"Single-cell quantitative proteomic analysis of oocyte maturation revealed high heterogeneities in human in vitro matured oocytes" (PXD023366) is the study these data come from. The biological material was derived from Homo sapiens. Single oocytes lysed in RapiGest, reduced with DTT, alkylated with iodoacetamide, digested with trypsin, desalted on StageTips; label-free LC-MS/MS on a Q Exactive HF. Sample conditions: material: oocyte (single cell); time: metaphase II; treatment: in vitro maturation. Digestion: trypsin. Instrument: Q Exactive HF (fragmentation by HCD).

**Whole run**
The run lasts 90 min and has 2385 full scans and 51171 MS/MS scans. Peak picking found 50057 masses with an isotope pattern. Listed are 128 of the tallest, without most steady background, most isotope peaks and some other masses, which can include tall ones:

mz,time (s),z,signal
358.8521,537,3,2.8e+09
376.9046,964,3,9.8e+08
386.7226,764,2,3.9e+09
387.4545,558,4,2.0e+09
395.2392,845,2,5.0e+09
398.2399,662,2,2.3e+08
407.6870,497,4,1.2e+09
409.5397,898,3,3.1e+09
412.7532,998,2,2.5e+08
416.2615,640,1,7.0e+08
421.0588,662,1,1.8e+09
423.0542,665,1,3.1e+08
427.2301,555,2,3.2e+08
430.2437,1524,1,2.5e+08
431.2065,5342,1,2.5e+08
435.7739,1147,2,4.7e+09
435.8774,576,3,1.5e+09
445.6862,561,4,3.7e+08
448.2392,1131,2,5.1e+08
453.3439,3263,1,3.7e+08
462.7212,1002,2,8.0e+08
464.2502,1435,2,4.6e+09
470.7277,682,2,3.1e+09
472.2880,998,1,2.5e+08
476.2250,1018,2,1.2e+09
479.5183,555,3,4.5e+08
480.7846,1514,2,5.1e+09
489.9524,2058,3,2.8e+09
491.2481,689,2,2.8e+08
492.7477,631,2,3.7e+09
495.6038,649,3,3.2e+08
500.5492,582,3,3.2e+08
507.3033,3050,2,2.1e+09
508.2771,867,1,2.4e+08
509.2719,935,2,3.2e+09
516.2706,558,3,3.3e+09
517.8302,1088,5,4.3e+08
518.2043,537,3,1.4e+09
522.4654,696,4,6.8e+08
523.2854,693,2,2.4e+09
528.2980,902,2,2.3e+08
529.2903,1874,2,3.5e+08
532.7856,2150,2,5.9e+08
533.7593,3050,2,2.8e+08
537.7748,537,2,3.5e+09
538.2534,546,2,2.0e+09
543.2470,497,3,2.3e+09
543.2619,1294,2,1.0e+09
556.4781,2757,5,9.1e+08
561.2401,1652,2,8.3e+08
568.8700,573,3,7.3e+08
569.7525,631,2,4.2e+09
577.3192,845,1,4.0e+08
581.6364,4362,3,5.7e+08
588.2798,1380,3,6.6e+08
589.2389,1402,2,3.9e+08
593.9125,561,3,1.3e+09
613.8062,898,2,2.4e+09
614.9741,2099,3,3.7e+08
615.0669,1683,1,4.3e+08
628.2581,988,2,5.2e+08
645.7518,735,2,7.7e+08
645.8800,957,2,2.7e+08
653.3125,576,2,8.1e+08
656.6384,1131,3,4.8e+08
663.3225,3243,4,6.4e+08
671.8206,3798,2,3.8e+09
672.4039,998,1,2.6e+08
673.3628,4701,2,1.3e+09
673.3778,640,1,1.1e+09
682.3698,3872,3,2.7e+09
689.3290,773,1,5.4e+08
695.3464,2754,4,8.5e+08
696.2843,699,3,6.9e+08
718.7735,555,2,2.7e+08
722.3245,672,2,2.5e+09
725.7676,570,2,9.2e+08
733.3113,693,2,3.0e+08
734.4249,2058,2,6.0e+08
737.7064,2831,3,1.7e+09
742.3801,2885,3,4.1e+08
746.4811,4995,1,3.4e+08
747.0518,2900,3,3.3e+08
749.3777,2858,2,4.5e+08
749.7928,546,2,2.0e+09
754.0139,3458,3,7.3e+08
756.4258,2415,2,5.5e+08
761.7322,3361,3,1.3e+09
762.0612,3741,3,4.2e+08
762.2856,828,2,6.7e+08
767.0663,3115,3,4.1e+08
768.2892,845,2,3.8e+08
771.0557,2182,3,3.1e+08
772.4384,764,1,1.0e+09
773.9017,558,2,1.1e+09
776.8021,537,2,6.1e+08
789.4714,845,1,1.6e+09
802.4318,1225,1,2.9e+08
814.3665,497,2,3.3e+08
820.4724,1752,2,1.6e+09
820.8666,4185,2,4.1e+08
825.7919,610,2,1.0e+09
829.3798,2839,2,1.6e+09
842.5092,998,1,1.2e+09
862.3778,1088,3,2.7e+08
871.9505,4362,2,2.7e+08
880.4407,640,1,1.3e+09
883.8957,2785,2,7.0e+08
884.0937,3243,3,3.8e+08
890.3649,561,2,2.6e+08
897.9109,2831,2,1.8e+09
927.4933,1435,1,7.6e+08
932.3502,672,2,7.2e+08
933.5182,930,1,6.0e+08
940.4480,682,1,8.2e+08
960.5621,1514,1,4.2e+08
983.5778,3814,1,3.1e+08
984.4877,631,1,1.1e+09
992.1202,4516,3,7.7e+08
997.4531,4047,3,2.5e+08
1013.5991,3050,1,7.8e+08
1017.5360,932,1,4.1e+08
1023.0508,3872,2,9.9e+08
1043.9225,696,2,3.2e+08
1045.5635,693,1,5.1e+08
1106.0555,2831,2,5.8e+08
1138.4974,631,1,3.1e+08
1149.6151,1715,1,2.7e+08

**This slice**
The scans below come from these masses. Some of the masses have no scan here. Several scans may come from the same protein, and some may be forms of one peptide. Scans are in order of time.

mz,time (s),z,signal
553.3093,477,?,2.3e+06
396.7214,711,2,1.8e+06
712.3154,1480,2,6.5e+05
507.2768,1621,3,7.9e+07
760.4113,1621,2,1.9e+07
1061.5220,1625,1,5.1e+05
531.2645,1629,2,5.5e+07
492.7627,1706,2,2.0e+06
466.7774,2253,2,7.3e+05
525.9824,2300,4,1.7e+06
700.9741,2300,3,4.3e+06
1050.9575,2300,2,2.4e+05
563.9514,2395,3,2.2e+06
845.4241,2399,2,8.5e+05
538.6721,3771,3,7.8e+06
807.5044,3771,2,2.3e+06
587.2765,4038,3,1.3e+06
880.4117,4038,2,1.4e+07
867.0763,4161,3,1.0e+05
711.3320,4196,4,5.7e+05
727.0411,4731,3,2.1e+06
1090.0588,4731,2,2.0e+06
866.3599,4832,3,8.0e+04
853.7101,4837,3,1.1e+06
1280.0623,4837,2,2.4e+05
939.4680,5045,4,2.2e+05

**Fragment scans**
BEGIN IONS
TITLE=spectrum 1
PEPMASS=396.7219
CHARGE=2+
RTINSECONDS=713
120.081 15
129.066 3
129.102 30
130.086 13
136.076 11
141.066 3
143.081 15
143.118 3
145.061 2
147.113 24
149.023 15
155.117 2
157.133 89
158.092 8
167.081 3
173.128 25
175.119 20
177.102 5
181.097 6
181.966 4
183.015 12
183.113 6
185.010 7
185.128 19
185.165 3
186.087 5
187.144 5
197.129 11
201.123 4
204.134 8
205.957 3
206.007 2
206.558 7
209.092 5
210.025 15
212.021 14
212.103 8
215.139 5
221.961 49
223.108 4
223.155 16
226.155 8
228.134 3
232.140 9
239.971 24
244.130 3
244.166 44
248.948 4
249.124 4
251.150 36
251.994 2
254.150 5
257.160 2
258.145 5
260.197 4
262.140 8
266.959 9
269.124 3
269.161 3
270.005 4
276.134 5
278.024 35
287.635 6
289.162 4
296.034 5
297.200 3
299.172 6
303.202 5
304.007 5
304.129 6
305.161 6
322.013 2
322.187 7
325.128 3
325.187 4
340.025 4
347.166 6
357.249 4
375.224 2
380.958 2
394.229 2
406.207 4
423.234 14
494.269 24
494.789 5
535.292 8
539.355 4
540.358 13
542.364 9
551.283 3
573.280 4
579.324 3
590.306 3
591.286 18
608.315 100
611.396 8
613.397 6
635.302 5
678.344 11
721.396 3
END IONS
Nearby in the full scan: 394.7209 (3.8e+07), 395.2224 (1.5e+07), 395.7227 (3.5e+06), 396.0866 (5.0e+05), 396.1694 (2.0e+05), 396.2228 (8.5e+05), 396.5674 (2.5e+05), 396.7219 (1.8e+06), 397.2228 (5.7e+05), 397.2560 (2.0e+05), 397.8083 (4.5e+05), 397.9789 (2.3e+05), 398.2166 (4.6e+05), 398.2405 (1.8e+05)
Annotated peaks: 175.119 is y1 +R, 322.187 is y2 +F, 423.234 is y3 +T, 494.269 is y4 +A, 608.315 is y5 +N, 721.396 is y6 +L, 185.128 is b2 +AL, 299.172 is b3 +N, 158.092 is y1-NH3, 305.161 is y2-NH3, 406.207 is y3-NH3, 590.306 is y5-H2O, 591.286 is y5-NH3, 157.133 is a2, 120.081 is immonium F
Candidates, best first: {"ALNATFR": "99%"}

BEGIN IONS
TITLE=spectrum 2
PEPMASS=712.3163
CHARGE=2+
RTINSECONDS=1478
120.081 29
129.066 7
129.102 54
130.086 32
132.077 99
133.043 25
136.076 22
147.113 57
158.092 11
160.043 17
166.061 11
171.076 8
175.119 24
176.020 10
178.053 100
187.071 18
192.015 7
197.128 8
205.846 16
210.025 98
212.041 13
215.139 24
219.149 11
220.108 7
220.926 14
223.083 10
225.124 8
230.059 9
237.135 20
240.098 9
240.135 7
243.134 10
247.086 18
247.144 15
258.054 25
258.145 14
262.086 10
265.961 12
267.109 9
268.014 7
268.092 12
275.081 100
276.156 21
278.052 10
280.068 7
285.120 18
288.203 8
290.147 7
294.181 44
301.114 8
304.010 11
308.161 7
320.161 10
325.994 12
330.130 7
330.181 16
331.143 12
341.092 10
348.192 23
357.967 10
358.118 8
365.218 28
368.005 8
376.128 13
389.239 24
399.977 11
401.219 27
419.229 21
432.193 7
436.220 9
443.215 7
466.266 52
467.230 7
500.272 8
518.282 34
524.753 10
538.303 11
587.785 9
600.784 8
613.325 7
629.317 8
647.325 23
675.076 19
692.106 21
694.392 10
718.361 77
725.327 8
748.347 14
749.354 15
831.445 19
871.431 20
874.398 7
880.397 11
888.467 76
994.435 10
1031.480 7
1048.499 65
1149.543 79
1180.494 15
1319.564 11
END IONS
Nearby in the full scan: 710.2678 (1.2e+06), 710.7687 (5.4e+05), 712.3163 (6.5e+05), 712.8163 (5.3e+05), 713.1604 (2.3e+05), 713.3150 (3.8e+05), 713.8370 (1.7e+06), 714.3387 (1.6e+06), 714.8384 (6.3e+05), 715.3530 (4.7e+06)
Annotated peaks: 147.113 is y1 +K, 276.156 is y2 +E, 389.239 is y3 +L, 518.282 is y4 +E, 647.325 is y5 +E, 718.361 is y6 +A, 831.445 is y7 +L, 888.467 is y8 +G, 1048.499 is y9 +C[Carbamidomethyl], 524.753 is y9++, 1149.543 is y10 +T, 275.081 is b2 +NC[Carbamidomethyl], 376.128 is b3 +T, 129.102 is y1-H2O, 130.086 is y1-NH3, 258.145 is y2-H2O, 500.272 is y4-H2O, 629.317 is y5-H2O, 436.220 is y8-NH3++, 1031.480 is y9-NH3, 258.054 is b2-NH3, 358.118 is b3-H2O, 247.086 is a2, 330.130 is int AEE, 331.143 is int C[Carbamidomethyl]GL, 432.193 is int TC[Carbamidomethyl]GL, 443.215 is int LAEE, 133.043 is immonium C(cam)
Candidates, best first: {"NC[Carbamidomethyl]TC[Carbamidomethyl]GLAEELEK": "99%"}

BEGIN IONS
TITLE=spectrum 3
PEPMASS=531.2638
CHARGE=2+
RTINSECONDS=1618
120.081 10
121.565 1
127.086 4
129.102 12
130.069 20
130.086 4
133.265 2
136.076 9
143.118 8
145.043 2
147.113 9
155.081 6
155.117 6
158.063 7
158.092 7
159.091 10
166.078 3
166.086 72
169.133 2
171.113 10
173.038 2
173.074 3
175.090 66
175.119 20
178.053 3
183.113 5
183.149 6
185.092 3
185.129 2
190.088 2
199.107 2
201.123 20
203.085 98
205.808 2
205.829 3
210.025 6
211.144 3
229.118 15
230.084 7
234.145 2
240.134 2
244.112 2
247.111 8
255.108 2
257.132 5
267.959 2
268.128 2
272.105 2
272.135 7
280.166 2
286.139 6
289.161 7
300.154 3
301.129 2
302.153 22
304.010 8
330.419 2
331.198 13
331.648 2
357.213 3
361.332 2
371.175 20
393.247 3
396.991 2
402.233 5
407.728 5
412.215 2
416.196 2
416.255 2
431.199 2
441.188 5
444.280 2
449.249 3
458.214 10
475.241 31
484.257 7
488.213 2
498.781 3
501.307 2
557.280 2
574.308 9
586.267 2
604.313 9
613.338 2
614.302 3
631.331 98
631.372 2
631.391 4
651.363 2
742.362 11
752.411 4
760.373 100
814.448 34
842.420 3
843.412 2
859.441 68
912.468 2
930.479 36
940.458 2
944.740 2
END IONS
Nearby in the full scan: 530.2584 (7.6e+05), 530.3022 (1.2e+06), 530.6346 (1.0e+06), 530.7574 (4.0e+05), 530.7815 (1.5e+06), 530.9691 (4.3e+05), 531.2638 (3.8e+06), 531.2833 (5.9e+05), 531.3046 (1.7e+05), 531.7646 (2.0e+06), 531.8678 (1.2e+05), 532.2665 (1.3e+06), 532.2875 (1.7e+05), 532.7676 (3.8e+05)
Annotated peaks: 175.119 is y1 +R, 289.161 is y2 +N, 475.241 is y3 +W, 574.308 is y4 +V, 631.331 is y5 +G, 760.373 is y6 +E, 859.441 is y7 +V, 930.479 is y8 +A, 203.085 is b2 +MA, 302.153 is b3 +V, 431.199 is b4 +E, 488.213 is b5 +G, 158.092 is y1-NH3, 272.135 is y2-NH3, 458.214 is y3-NH3, 557.280 is y4-NH3, 614.302 is y5-NH3, 742.362 is y6-H2O, 842.420 is y7-NH3, 912.468 is y8-H2O, 175.090 is a2, 143.118 is int AV-CO, 171.113 is int AV, 201.123 is int VE-CO, 229.118 is int VE, 268.128 is int VEG-H2O, 286.139 is int VEG, 300.154 is int AVE, 301.129 is int WN, 159.091 is immonium W
Candidates, best first: {"MAVEGVWNR": "99%"}
Likely interfering peptide: VM[Oxidation]PIC[Carbamidomethyl]LPSK (2+), giving 147.113 is y1, 234.145 is y2, 247.111 is b2, 331.198 is y3, 444.280 is y4, 604.313 is y5, 814.448 is y7

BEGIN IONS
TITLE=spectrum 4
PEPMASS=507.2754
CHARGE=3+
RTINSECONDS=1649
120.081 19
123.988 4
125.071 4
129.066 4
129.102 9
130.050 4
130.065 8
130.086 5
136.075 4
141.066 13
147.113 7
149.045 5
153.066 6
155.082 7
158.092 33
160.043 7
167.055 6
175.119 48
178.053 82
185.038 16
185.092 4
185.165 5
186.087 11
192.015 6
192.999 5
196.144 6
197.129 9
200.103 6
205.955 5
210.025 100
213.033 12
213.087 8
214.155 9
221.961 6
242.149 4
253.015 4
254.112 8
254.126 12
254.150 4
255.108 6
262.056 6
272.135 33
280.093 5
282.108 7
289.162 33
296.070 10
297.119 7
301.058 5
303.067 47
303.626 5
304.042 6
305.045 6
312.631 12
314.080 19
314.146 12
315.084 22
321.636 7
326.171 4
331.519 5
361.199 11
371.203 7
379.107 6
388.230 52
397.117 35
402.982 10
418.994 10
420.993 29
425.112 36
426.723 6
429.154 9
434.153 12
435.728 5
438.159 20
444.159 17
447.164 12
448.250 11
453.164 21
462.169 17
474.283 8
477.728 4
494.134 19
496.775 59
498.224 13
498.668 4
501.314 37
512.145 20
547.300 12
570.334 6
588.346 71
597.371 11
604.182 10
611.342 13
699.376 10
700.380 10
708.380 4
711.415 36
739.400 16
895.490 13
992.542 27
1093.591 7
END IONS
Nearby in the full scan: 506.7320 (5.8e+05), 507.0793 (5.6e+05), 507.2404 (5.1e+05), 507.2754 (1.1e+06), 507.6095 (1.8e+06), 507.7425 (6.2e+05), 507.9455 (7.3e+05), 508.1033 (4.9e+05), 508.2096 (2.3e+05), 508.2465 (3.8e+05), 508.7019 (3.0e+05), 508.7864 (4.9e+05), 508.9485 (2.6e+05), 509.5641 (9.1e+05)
Annotated peaks: 175.119 is y1 +R, 361.199 is y2 +W, 474.283 is y3 +L, 611.342 is y4 +H, 739.400 is y5 +Q, 895.490 is y7 +GV, 448.250 is y7++, 992.542 is y8 +P, 496.775 is y8++, 1093.591 is y9 +T, 547.300 is y9++, 186.087 is b2 +NA, 314.146 is b3 +Q, 297.119 is b3-NH3, 158.092 is a2
Candidates, best first: {"NAQITPGVQHLWR": "99%"}

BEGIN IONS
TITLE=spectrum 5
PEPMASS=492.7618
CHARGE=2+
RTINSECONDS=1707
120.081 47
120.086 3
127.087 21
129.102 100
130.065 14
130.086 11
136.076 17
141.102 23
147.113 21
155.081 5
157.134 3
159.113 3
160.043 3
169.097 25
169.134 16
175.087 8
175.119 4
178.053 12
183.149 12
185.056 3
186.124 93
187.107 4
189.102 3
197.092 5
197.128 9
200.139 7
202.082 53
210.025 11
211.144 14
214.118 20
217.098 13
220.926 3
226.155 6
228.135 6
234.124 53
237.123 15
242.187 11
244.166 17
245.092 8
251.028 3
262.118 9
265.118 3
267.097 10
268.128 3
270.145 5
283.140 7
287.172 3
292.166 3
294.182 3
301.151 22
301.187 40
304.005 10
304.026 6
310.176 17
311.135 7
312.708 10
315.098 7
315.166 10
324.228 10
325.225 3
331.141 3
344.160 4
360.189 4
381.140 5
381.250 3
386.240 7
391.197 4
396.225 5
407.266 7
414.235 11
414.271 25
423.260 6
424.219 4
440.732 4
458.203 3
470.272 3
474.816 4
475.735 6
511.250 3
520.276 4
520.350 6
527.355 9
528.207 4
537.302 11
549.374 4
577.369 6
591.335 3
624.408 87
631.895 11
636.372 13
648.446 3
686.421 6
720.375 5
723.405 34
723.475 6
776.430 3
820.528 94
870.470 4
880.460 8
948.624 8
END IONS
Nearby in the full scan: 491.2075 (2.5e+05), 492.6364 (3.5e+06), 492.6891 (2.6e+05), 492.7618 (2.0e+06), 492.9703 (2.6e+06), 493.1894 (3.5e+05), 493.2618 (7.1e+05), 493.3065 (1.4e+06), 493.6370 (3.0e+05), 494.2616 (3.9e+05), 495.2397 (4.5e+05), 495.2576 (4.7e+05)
Annotated peaks: 147.113 is y1 +K, 310.176 is y2 +Y, 423.260 is y3 +L, 537.302 is y4 +N, 636.372 is y5 +V, 723.405 is y6 +S, 870.470 is y7 +F, 262.118 is b2 +NF, 129.102 is y1-H2O, 130.086 is y1-NH3, 292.166 is y2-H2O, 520.276 is y4-NH3, 245.092 is b2-NH3, 331.141 is b3-H2O, 234.124 is a2, 120.081 is immonium F, 136.076 is immonium Y
Candidates, best first: {"NFSVNLYK": "99%"}
Likely interfering peptide: NVSNLKPVPLIGPK (3+), giving 214.118 is b2, 244.166 is y2, 301.151 is b3, 301.187 is y3, 414.271 is y4, 527.355 is y5, 624.408 is y6, 723.475 is y7, 820.528 is y8, 948.624 is y9

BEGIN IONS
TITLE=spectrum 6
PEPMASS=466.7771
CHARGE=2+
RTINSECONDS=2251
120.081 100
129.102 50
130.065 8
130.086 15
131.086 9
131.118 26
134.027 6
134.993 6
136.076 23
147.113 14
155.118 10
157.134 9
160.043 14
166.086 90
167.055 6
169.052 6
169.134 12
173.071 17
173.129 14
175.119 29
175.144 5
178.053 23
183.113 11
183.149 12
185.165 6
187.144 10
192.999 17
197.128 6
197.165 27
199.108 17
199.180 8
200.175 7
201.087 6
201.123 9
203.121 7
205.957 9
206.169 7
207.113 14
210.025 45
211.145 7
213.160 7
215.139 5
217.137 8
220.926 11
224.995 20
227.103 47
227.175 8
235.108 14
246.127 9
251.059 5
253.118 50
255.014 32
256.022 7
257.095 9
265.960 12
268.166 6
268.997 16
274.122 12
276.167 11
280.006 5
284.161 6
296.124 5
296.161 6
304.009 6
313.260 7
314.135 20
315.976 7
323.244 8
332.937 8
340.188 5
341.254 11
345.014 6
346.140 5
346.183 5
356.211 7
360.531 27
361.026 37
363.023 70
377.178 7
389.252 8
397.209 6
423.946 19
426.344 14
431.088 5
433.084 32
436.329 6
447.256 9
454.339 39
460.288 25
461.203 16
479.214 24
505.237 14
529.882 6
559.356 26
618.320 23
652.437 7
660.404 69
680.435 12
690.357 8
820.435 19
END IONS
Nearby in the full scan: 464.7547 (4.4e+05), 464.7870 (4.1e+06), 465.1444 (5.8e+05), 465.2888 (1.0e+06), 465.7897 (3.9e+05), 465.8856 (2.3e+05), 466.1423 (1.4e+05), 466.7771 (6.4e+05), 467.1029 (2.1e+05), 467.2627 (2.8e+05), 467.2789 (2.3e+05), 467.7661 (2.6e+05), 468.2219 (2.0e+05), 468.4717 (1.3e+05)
Annotated peaks: 166.086 is y1 +F, 253.118 is y2 +S, 479.214 is y4 +PE, 341.254 is b3 +KVL, 454.339 is b4 +L, 680.435 is b6 +PE, 235.108 is y2-H2O, 461.203 is y4-H2O, 211.145 is b2-NH3, 323.244 is b3-H2O, 436.329 is b4-H2O, 200.175 is a2, 313.260 is a3, 426.344 is a4, 652.437 is a6, 296.124 is int PES-H2O, 314.135 is int PES, 340.188 is int LPE, 120.081 is immonium F
Candidates, best first: {"KVLLPESF": "95%"}

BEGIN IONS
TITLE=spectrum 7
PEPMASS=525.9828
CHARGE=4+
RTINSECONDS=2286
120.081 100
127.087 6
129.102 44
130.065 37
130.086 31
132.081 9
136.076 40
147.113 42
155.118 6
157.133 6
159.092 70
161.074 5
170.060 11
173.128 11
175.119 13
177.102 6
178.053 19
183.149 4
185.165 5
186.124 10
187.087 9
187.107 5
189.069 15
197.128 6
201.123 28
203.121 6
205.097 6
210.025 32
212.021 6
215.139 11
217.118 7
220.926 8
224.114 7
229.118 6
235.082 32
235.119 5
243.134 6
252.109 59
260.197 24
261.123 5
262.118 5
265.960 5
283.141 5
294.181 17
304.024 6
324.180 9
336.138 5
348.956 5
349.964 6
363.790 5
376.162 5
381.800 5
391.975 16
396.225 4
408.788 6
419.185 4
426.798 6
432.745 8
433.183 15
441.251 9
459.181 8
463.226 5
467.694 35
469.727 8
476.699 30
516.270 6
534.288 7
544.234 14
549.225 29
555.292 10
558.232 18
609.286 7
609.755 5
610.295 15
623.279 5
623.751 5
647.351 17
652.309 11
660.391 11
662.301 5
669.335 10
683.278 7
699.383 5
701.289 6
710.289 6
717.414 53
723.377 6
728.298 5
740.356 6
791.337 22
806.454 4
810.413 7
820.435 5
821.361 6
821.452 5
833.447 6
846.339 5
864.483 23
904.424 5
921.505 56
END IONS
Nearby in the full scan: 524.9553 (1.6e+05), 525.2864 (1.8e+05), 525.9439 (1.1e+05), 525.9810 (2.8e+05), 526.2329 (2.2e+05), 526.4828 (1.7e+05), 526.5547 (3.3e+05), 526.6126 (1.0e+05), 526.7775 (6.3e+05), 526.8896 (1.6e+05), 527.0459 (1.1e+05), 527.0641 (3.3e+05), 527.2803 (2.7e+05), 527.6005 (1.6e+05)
Annotated peaks: 147.113 is y1 +K, 294.181 is y2 +F, 441.251 is y3 +F, 555.292 is y4 +N, 669.335 is y5 +N, 252.109 is b2 +NH, 728.298 is b6, 433.183 is b7++ +H, 476.699 is b8++ +S, 558.232 is b9++ +Y, 623.751 is b10++ +M, 129.102 is y1-H2O, 130.086 is y1-NH3, 652.309 is y5-NH3, 235.082 is b2-NH3, 710.289 is b6-H2O, 467.694 is b8-H2O++, 549.225 is b9-H2O++, 224.114 is a2, 235.119 is int HP, 262.118 is int NF, 376.162 is int NNF, 701.289 is int PESYHS, 120.081 is immonium F, 136.076 is immonium Y, 159.092 is immonium W
Candidates, best first: {"NHPESYHSYMWNNFFK": "99%"}
Likely interfering peptide: MGFGGTLEIK (2+), giving 189.069 is b2, 260.197 is y2, 336.138 is b3, 660.391 is y6, 717.414 is y7, 864.483 is y8, 921.505 is y9

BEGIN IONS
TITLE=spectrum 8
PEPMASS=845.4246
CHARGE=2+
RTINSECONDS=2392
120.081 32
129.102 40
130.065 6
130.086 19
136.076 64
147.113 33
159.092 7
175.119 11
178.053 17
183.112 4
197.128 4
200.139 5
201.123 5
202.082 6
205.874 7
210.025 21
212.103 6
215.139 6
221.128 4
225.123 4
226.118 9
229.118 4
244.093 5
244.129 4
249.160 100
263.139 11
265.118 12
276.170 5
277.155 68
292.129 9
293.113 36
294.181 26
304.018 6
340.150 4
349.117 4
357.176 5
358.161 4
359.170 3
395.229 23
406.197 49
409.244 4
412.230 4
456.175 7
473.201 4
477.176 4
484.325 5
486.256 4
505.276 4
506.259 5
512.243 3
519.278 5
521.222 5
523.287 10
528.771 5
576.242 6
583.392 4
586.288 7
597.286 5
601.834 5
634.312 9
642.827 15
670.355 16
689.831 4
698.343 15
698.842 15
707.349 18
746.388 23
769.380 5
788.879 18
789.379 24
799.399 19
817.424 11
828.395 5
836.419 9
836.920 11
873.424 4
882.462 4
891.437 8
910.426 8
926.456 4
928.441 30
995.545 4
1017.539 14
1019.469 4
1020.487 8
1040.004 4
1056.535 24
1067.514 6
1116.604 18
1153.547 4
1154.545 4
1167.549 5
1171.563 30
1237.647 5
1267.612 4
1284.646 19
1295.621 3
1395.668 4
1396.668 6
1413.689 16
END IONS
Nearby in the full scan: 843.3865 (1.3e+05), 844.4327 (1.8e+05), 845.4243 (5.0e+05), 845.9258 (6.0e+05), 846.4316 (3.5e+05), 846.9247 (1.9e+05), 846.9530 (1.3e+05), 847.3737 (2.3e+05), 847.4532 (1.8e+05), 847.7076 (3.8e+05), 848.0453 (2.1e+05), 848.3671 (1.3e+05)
Annotated peaks: 147.113 is y1 +K, 294.181 is y2 +F, 395.229 is y3 +T, 523.287 is y4 +Q, 670.355 is y5 +F, 799.399 is y6 +E, 928.441 is y7 +E, 1056.535 is y8 +K, 528.771 is y8++, 1171.563 is y9 +D, 586.288 is y9++, 1284.646 is y10 +L, 642.827 is y10++, 1413.689 is y11 +E, 707.349 is y11++, 788.879 is y12++ +Y, 277.155 is b2 +LY, 406.197 is b3 +E, 519.278 is b4 +L, 634.312 is b5 +D, 891.437 is b7 +KE, 1020.487 is b8 +E, 1167.549 is b9 +F, 1295.621 is b10 +Q, 1396.668 is b11 +T, 129.102 is y1-H2O, 130.086 is y1-NH3, 276.170 is y2-H2O, 505.276 is y4-H2O, 506.259 is y4-NH3, 910.426 is y7-H2O, 1153.547 is y9-H2O, 1154.545 is y9-NH3, 1267.612 is y10-NH3, 1395.668 is y11-H2O, 698.343 is y11-H2O++, 689.831 is b11-H2O++, 249.160 is a2, 836.419 is precursor-H2O++, 201.123 is int LD-CO, 229.118 is int LD, 244.129 is int DK, 265.118 is int YE-CO, 293.113 is int YE, 340.150 is int ELD-H2O, 358.161 is int ELD, 486.256 is int ELDK, 521.222 is int YELD, 120.081 is immonium F, 136.076 is immonium Y, 698.842 is y11-H2O++ M+1, 789.379 is y12++ M+1, 836.920 is precursor-H2O++ M+1
Candidates, best first: {"LYELDKEEFQTFK": "99%"}

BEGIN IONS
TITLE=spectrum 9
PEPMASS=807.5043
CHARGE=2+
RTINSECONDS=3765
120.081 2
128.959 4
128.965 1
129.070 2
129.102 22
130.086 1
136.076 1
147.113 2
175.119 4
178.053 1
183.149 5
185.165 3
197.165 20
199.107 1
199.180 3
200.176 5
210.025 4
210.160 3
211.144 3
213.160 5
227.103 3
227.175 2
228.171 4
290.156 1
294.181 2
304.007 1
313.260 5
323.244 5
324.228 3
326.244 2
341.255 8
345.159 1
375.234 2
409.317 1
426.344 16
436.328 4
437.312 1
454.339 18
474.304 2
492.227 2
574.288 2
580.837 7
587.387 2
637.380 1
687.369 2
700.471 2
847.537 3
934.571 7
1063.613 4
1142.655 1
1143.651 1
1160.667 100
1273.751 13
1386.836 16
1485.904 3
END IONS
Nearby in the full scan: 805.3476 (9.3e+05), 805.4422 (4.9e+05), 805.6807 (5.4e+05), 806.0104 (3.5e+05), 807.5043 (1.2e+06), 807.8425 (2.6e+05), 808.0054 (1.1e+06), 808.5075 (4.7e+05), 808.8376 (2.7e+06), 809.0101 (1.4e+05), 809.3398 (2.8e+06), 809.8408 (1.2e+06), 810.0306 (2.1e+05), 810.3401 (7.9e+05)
Compared with scan 6, this peptide measures about 681.45 Da heavier. The peaks in common include scan 6's b3 and b4. Shifted by that mass: that scan's y1 to 847.537 (y7 here), y2 to 934.571 (y8 here), y4 to 1160.667 (y10 here).
Annotated peaks: 175.119 is y1 +R, 375.234 is y3 +TV, 474.304 is y4 +V, 587.387 is y5 +I, 700.471 is y6 +L, 847.537 is y7 +F, 934.571 is y8 +S, 1063.613 is y9 +E, 1160.667 is y10 +P, 580.837 is y10++, 1273.751 is y11 +L, 637.380 is y11++, 1386.836 is y12 +L, 1485.904 is y13 +V, 228.171 is b2 +KV, 341.255 is b3 +L, 454.339 is b4 +L, 1142.655 is y10-H2O, 1143.651 is y10-NH3, 210.160 is b2-H2O, 211.144 is b2-NH3, 323.244 is b3-H2O, 324.228 is b3-NH3, 436.328 is b4-H2O, 437.312 is b4-NH3, 200.176 is a2, 313.260 is a3, 426.344 is a4, 185.165 is int VL-CO, 199.107 is int PE-CO, 199.180 is int LL-CO, 213.160 is int VL, 227.103 is int PE, 227.175 is int LL, 326.244 is int VLL, 574.288 is int PESFL, 687.369 is int PESFLI, 120.081 is immonium F
Candidates, best first: {"KVLLPESFLIVTVR": "99%"}

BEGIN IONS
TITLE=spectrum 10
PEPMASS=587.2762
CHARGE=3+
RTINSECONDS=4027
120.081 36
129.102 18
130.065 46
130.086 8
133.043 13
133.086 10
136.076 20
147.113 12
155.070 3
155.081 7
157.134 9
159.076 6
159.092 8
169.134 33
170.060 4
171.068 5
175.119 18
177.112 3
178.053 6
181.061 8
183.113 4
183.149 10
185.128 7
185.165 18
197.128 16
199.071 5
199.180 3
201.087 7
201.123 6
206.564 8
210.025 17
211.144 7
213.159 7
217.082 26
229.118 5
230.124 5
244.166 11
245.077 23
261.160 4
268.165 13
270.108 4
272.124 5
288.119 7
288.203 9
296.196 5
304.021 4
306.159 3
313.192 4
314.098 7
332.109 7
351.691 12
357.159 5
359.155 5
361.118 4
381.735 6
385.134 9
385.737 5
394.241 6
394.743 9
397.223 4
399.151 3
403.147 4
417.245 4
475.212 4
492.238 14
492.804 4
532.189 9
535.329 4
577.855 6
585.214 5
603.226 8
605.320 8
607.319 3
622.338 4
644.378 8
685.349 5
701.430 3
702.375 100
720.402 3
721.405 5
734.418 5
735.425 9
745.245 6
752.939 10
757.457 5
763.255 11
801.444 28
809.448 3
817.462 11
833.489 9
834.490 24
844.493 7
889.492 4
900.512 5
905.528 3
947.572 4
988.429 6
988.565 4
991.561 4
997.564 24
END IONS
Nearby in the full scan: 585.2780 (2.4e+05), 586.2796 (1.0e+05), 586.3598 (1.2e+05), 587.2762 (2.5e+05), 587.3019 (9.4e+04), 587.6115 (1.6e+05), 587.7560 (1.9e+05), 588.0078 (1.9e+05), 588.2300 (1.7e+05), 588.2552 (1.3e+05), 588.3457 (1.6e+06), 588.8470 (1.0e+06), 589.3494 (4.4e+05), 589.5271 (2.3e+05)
Annotated peaks: 175.119 is y1 +R, 306.159 is y2 +M, 492.238 is y3 +W, 605.320 is y4 +L, 702.375 is y5 +P, 351.691 is y5++, 801.444 is y6 +V, 900.512 is y7 +V, 997.564 is y8 +P, 245.077 is b2 +DE, 332.109 is b3 +S, 403.147 is b4 +A, 532.189 is b5 +E, 603.226 is b6 +A, 763.255 is b7 +C[Carbamidomethyl], 475.212 is y3-NH3, 685.349 is y5-NH3, 314.098 is b3-H2O, 385.134 is b4-H2O, 585.214 is b6-H2O, 745.245 is b7-H2O, 217.082 is a2, 270.108 is int ESA-H2O, 272.124 is int AEA, 288.119 is int ESA, 296.196 is int PVV, 357.159 is int C[Carbamidomethyl]PV, 359.155 is int SAEA, 361.118 is int EAC[Carbamidomethyl], 397.223 is int PLW, 133.043 is immonium C(cam), 159.092 is immonium W
Candidates, best first: {"DESAEAC[Carbamidomethyl]PVVPLWMR": "99%"}

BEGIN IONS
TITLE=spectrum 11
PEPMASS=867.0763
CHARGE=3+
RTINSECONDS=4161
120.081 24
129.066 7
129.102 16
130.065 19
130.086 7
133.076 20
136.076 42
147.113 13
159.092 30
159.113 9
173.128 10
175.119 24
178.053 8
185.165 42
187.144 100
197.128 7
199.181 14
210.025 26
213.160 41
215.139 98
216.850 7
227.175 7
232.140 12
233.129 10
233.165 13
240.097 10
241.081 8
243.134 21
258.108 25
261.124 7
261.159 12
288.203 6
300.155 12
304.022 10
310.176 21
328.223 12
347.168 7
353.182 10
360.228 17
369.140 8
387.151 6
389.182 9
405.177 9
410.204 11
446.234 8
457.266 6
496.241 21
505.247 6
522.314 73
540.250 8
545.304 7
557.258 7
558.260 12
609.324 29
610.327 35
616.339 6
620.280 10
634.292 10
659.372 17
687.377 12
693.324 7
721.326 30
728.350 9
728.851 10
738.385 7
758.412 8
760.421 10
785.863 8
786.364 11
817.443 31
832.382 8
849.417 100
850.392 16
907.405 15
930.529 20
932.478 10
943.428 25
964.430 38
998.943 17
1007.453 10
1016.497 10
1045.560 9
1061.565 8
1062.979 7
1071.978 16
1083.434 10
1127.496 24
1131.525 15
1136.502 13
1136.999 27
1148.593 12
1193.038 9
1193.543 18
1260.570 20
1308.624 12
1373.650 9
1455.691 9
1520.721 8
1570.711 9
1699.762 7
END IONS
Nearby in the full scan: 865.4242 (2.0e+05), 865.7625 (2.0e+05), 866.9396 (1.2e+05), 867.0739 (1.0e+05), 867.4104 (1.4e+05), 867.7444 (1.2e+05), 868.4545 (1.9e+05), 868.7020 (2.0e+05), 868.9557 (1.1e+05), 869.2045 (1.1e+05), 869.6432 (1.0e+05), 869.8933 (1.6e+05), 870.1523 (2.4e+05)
Annotated peaks: 175.119 is y1 +R, 288.203 is y2 +L, 522.314 is y4 +PH, 659.372 is y5 +H, 760.421 is y6 +T, 817.443 is y7 +G, 930.529 is y8 +L, 1061.565 is y9 +M, 1148.593 is y10 +S, 1308.624 is y11 +C[Carbamidomethyl], 1455.691 is y12 +F, 728.350 is y12++, 1570.711 is y13 +D, 785.863 is y13++, 1699.762 is y14 +E, 850.392 is y14++, 943.428 is y15++ +W, 1007.453 is y16++ +Q, 1071.978 is y17++ +E, 1136.502 is y18++ +E, 1193.038 is y19++ +I, 215.139 is b2 +TL, 328.223 is b3 +I, 457.266 is b4 +E, 998.943 is y16-NH3++, 1062.979 is y17-H2O++, 197.128 is b2-H2O, 1127.496 is b9-NH3, 187.144 is a2, 369.140 is int EEQ-H2O, 387.151 is int EEQ, 389.182 is int SMLG, 120.081 is immonium F, 159.092 is immonium W, 728.851 is y12++ M+1, 786.364 is y13++ M+1, 1136.999 is y18++ M+1, 1193.543 is y19++ M+1
Candidates, best first: {"TLIEEQWEDFC[Carbamidomethyl]SMLGTHPHLR": "99%"}

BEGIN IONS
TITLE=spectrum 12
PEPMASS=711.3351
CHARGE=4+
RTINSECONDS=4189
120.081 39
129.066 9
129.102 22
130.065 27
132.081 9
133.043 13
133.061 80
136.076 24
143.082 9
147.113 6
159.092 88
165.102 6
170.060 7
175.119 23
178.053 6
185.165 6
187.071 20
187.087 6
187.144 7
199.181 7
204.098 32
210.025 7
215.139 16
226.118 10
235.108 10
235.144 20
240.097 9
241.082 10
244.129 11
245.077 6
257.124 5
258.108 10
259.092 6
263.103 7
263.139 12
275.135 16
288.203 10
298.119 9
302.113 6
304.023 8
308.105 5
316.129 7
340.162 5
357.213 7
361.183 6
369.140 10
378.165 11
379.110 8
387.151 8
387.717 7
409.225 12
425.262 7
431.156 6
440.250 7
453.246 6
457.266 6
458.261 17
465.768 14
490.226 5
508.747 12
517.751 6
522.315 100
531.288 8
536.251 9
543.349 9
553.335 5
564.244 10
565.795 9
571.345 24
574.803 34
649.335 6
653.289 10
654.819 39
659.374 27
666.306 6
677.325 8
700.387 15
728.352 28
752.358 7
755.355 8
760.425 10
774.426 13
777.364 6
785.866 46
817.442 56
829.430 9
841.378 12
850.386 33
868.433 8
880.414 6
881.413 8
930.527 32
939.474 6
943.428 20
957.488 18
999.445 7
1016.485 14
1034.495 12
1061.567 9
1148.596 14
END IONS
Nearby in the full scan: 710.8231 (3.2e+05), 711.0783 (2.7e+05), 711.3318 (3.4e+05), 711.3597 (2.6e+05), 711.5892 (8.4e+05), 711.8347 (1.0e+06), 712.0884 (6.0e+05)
Compared with scan 11, the neutral mass is about 243.10 Da heavier. Recurring here: scan 11's y7, y8, y9, y10, y12++, y13++, y14++ and y15++. Moved by the same mass: scan 11's b4 to 700.387 (b6 here).
Annotated peaks: 175.119 is y1 +R, 288.203 is y2 +L, 425.262 is y3 +H, 522.315 is y4 +P, 659.374 is y5 +H, 760.425 is y6 +T, 817.442 is y7 +G, 409.225 is y7++, 930.527 is y8 +L, 465.768 is y8++, 1061.567 is y9 +M, 531.288 is y9++, 1148.596 is y10 +S, 574.803 is y10++, 654.819 is y11++ +C[Carbamidomethyl], 728.352 is y12++ +F, 785.866 is y13++ +D, 850.386 is y14++ +E, 943.428 is y15++ +W, 244.129 is b2 +DK, 458.261 is b4 +TL, 571.345 is b5 +I, 700.387 is b6 +E, 829.430 is b7 +E, 957.488 is b8 +Q, 565.795 is y10-H2O++, 841.378 is y14-H2O++, 226.118 is b2-H2O, 440.250 is b4-H2O, 553.335 is b5-H2O, 939.474 is b8-H2O, 543.349 is a5, 187.144 is int TL-CO, 215.139 is int TL, 235.108 is int DF-CO, 240.097 is int EQ-H2O, 241.082 is int EE-H2O, 245.077 is int ED, 258.108 is int EQ, 259.092 is int EE, 263.103 is int DF, 298.119 is int WE-H2O, 308.105 is int FC[Carbamidomethyl], 316.129 is int WE, 369.140 is int EEQ-H2O, 379.110 is int C[Carbamidomethyl]SM, 387.151 is int EEQ, 431.156 is int WED, 457.266 is int TLIE, 120.081 is immonium F, 133.043 is immonium C(cam), 159.092 is immonium W
Candidates, best first: {"DKTLIEEQWEDFC[Carbamidomethyl]SMLGTHPHLR": "90%"}

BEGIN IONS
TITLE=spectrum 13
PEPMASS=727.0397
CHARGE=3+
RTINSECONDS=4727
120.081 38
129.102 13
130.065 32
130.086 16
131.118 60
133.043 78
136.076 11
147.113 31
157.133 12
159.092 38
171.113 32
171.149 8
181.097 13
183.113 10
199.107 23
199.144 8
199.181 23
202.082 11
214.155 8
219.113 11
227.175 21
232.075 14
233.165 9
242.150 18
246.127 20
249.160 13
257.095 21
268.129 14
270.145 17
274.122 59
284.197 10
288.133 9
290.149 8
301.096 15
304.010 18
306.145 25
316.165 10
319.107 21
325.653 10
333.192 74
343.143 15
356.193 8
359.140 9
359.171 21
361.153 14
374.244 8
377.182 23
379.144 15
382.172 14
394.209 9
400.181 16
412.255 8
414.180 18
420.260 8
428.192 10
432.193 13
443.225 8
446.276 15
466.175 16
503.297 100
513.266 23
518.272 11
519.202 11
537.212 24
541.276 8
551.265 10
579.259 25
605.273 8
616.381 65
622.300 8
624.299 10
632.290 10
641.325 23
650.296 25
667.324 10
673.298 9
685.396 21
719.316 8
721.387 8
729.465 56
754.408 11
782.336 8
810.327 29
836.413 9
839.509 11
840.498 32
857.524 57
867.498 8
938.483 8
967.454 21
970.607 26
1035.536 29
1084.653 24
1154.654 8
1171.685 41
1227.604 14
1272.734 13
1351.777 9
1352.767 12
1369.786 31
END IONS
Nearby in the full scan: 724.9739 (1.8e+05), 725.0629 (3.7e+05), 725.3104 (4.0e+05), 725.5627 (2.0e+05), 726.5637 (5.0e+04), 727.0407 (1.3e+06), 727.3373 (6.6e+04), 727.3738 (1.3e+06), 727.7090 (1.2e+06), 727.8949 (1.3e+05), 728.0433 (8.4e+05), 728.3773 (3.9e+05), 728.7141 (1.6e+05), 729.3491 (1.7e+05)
Annotated peaks: 147.113 is y1 +K, 333.192 is y2 +W, 446.276 is y3 +L, 503.297 is y4 +G, 616.381 is y5 +I, 729.465 is y6 +I, 857.524 is y7 +Q, 970.607 is y8 +L, 1084.653 is y9 +N, 1171.685 is y10 +S, 1272.734 is y11 +T, 1369.786 is y12 +P, 685.396 is y12++, 274.122 is b2 +LC[Carbamidomethyl], 361.153 is b3 +S, 432.193 is b4 +A, 579.259 is b5 +F, 650.296 is b6 +A, 810.327 is b7 +C[Carbamidomethyl], 129.102 is y1-H2O, 130.086 is y1-NH3, 316.165 is y2-NH3, 840.498 is y7-NH3, 1154.654 is y10-NH3, 1351.777 is y12-H2O, 1352.767 is y12-NH3, 343.143 is b3-H2O, 414.180 is b4-H2O, 632.290 is b6-H2O, 246.127 is a2, 551.265 is a5, 622.300 is a6, 782.336 is a7, 171.113 is int IG, 181.097 is int PT-H2O, 199.107 is int PT, 199.181 is int II-CO, 202.082 is int SN, 214.155 is int LQ-CO, 219.113 is int AF, 227.175 is int II, 232.075 is int AC[Carbamidomethyl], 242.150 is int LQ, 284.197 is int IIG, 288.133 is int SAF-H2O, 290.149 is int AFA, 301.096 is int C[Carbamidomethyl]SA-H2O, 306.145 is int SAF, 319.107 is int C[Carbamidomethyl]SA, 356.193 is int NLQ, 359.140 is int C[Carbamidomethyl]PT, 377.182 is int SAFA, 379.144 is int FAC[Carbamidomethyl], 400.181 is int PTSN, 412.255 is int QIIG, 443.225 is int SNLQ, 466.175 is int C[Carbamidomethyl]SAF, 513.266 is int PTSNL, 641.325 is int PTSNLQ, 120.081 is immonium F, 133.043 is immonium C(cam), 159.092 is immonium W
Candidates, best first: {"LC[Carbamidomethyl]SAFAC[Carbamidomethyl]PTSNLQIIGLWK": "99%"}

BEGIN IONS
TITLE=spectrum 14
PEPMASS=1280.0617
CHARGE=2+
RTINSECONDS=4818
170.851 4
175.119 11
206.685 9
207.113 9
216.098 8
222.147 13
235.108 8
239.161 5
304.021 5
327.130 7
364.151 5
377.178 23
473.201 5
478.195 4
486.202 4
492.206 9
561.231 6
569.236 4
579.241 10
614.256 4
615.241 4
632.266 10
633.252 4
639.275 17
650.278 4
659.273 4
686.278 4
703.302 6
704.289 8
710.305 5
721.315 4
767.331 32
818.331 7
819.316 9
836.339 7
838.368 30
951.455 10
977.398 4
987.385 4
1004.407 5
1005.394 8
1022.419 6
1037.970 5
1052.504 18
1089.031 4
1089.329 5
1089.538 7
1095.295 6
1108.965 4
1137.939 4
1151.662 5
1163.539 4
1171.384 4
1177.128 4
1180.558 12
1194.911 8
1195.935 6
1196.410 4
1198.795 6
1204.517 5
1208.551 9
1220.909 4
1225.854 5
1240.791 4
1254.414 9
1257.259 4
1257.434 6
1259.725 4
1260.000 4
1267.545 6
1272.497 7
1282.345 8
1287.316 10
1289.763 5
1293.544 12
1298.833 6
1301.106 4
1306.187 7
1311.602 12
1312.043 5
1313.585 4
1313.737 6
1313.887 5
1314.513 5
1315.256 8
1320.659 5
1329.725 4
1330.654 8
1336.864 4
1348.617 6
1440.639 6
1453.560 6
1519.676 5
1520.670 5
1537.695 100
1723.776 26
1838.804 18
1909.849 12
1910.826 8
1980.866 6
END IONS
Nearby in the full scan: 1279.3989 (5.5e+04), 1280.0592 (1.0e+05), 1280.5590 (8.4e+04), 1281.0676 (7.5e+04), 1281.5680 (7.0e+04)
Annotated peaks: 175.119 is y1 +R, 377.178 is y3 +SD, 492.206 is y4 +D, 639.275 is y5 +F, 710.305 is y6 +A, 767.331 is y7 +G, 838.368 is y8 +A, 951.455 is y9 +L, 1052.504 is y10 +T, 1180.558 is y11 +Q, 1311.602 is y12 +M, 1440.639 is y13 +E, 1537.695 is y14 +P, 1723.776 is y15 +W, 1838.804 is y16 +D, 1909.849 is y17 +A, 1980.866 is y18 +A, 235.108 is b2 +SF, 364.151 is b3 +E, 478.195 is b4 +N, 579.241 is b5 +T, 650.278 is b6 +A, 721.315 is b7 +A, 836.339 is b8 +D, 1022.419 is b9 +W, 1163.539 is y11-NH3, 1519.676 is y14-H2O, 1520.670 is y14-NH3, 561.231 is b5-H2O, 632.266 is b6-H2O, 633.252 is b6-NH3, 703.302 is b7-H2O, 704.289 is b7-NH3, 818.331 is b8-H2O, 819.316 is b8-NH3, 1004.407 is b9-H2O, 1005.394 is b9-NH3, 207.113 is a2, 216.098 is int NT, 486.202 is int PEMQ
Candidates, best first: {"SFENTAADWPEMQTLAGAFDSDR": "99%"}

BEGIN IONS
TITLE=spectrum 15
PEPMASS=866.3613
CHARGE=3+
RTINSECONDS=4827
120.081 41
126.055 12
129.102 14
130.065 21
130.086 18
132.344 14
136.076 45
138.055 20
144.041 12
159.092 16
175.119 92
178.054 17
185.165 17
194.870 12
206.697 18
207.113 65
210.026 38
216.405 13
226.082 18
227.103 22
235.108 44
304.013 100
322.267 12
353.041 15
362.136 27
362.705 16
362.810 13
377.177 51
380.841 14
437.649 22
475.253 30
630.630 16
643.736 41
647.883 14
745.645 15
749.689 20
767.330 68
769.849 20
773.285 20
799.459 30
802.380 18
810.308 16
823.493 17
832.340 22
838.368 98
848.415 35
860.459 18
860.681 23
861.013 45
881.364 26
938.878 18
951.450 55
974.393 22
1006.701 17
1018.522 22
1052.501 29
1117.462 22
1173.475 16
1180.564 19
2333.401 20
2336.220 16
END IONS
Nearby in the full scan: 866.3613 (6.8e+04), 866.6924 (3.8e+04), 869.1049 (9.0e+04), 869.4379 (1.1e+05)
Compared with scan 14, the neutral mass is about 37.95 Da heavier. Recurring here: that scan's b2, y1, y3, y7, y8, y9, y10 and y11.
Annotated peaks: 175.119 is y1 +R, 377.177 is y3 +SD, 767.330 is y7, 838.368 is y8 +A, 951.450 is y9 +L, 1052.501 is y10 +T, 1180.564 is y11 +Q, 881.364 is y15++, 938.878 is y16++ +D, 974.393 is y17++ +A, 1117.462 is y20++ +NTA, 235.108 is b2 +SF, 1173.475 is y21-NH3++, 207.113 is a2, 860.681 is precursor-NH3+++, 120.081 is immonium F, 159.092 is immonium W, 861.013 is precursor-NH3+++ M+1
Candidates, best first: {"SFENTAADWPEMQTLAGAFDSDR, carrying a potassium ion in place of a proton (+37.956 Da) at an undetermined site": "90%"}

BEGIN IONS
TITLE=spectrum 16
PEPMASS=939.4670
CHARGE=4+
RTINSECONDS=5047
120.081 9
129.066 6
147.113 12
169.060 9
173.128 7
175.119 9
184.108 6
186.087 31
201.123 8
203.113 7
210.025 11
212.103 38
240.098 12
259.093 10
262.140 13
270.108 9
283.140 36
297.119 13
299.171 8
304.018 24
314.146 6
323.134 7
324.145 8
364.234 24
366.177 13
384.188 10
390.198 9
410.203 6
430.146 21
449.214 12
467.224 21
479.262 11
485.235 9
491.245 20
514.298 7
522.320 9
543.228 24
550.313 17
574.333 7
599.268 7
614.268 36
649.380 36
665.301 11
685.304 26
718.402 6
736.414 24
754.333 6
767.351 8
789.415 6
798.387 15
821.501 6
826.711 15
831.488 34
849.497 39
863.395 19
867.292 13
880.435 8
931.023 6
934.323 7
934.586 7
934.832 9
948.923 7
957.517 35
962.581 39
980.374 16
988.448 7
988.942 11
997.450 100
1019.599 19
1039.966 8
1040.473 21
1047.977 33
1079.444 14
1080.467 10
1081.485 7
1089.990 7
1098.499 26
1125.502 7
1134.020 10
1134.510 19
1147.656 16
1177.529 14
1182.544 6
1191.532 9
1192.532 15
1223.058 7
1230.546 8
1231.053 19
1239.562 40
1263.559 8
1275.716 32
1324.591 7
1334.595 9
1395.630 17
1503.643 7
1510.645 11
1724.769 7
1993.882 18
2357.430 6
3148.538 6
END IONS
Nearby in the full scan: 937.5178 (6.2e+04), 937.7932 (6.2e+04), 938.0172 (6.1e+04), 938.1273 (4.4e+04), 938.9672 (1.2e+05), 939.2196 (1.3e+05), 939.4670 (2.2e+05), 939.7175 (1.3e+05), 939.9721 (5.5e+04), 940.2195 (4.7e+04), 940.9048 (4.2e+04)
Annotated peaks: 147.113 is y1 +K, 262.140 is y2 +D, 390.198 is y3 +Q, 491.245 is y4 +T, 767.351 is y6 +FE, 880.435 is y7 +L, 1040.473 is y8 +C[Carbamidomethyl], 1177.529 is y9 +H, 1324.591 is y10 +F, 1395.630 is y11 +A, 948.923 is y16++, 1993.882 is y17 +P, 997.450 is y17++, 665.301 is y17+++, 1047.977 is y18++ +T, 1098.499 is y19++ +T, 1134.020 is y20++ +A, 1239.562 is y22++ +PN, 826.711 is y22+++, 364.234 is b3 +LLH, 550.313 is b4 +W, 649.380 is b5 +V, 736.414 is b6 +S, 849.497 is b7 +L, 962.581 is b8 +L, 1019.599 is b9 +G, 1147.656 is b10 +Q, 574.333 is b10++, 1275.716 is b11 +Q, 957.517 is b18++, 988.448 is y17-H2O++, 988.942 is y17-NH3++, 1089.990 is y19-NH3++, 1125.502 is y20-NH3++, 1231.053 is y22-NH3++, 718.402 is b6-H2O, 831.488 is b7-H2O, 522.320 is a4, 821.501 is a7, 934.586 is a8, 173.128 is int SL-CO, 184.108 is int PN-CO, 186.087 is int GQ, 201.123 is int SL, 212.103 is int PN, 270.108 is int PGD, 283.140 is int PNA, 299.171 is int LGQ, 314.146 is int GQQ, 324.145 is int HW, 384.188 is int PNAT, 485.235 is int PNATT, 599.268 is int PGDTLD, 120.081 is immonium F
Candidates, best first: {"LLHWVSLLGQQPNATTPGDTLDAFHC[Carbamidomethyl]LFETQDK at M+2": "98%"}

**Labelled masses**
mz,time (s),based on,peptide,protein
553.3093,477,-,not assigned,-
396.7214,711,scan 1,ALNATFR,SNX4
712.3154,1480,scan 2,NC[Carbamidomethyl]TC[Carbamidomethyl]GLAEELEK,CIAPIN1
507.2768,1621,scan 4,NAQITPGVQHLWR,NLRP5
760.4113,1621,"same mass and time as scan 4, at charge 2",NAQITPGVQHLWR,NLRP5
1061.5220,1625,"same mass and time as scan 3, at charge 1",MAVEGVWNR,NLRP5
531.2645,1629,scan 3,MAVEGVWNR,NLRP5
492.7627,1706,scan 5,NFSVNLYK,SAMM50
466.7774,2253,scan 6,KVLLPESF,NLRP5
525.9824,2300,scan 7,NHPESYHSYMWNNFFK,GNPDA2
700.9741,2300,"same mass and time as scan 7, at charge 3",NHPESYHSYMWNNFFK,GNPDA2
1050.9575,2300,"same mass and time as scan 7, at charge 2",NHPESYHSYMWNNFFK,GNPDA2
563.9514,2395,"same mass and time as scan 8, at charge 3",LYELDKEEFQTFK,NLRP5
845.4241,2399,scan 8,LYELDKEEFQTFK,NLRP5
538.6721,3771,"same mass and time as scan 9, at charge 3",KVLLPESFLIVTVR,NLRP5
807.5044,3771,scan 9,KVLLPESFLIVTVR,NLRP5
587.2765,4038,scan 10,DESAEAC[Carbamidomethyl]PVVPLWMR,NLRP5
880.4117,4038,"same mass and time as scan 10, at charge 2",DESAEAC[Carbamidomethyl]PVVPLWMR,NLRP5
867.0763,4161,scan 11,TLIEEQWEDFC[Carbamidomethyl]SMLGTHPHLR,NLRP5
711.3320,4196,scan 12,DKTLIEEQWEDFC[Carbamidomethyl]SMLGTHPHLR,NLRP5
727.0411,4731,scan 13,LC[Carbamidomethyl]SAFAC[Carbamidomethyl]PTSNLQIIGLWK,NLRP5
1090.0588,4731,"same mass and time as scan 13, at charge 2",LC[Carbamidomethyl]SAFAC[Carbamidomethyl]PTSNLQIIGLWK,NLRP5
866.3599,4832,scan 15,SFENTAADWPEMQTLAGAFDSDR + a potassium ion in place of a proton (+37.956 Da) (site open),NLRP5
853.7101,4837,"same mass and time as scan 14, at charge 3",SFENTAADWPEMQTLAGAFDSDR,NLRP5
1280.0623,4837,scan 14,SFENTAADWPEMQTLAGAFDSDR,NLRP5
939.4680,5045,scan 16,LLHWVSLLGQQPNATTPGDTLDAFHC[Carbamidomethyl]LFETQDK at M+2,NLRP5

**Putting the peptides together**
- Scans 3, 4, 6, 8, 9, 10, 11, 12, 13, 14, 15 and 16: 11 peptides of NACHT, LRR and PYD domains-containing protein 5 (NLRP5, P59047). These scans cover residues 69-81, 252-274, 397-410, 534-542, 665-697, 747-784, 819-831 and 1142-1160 of its 1200 residues.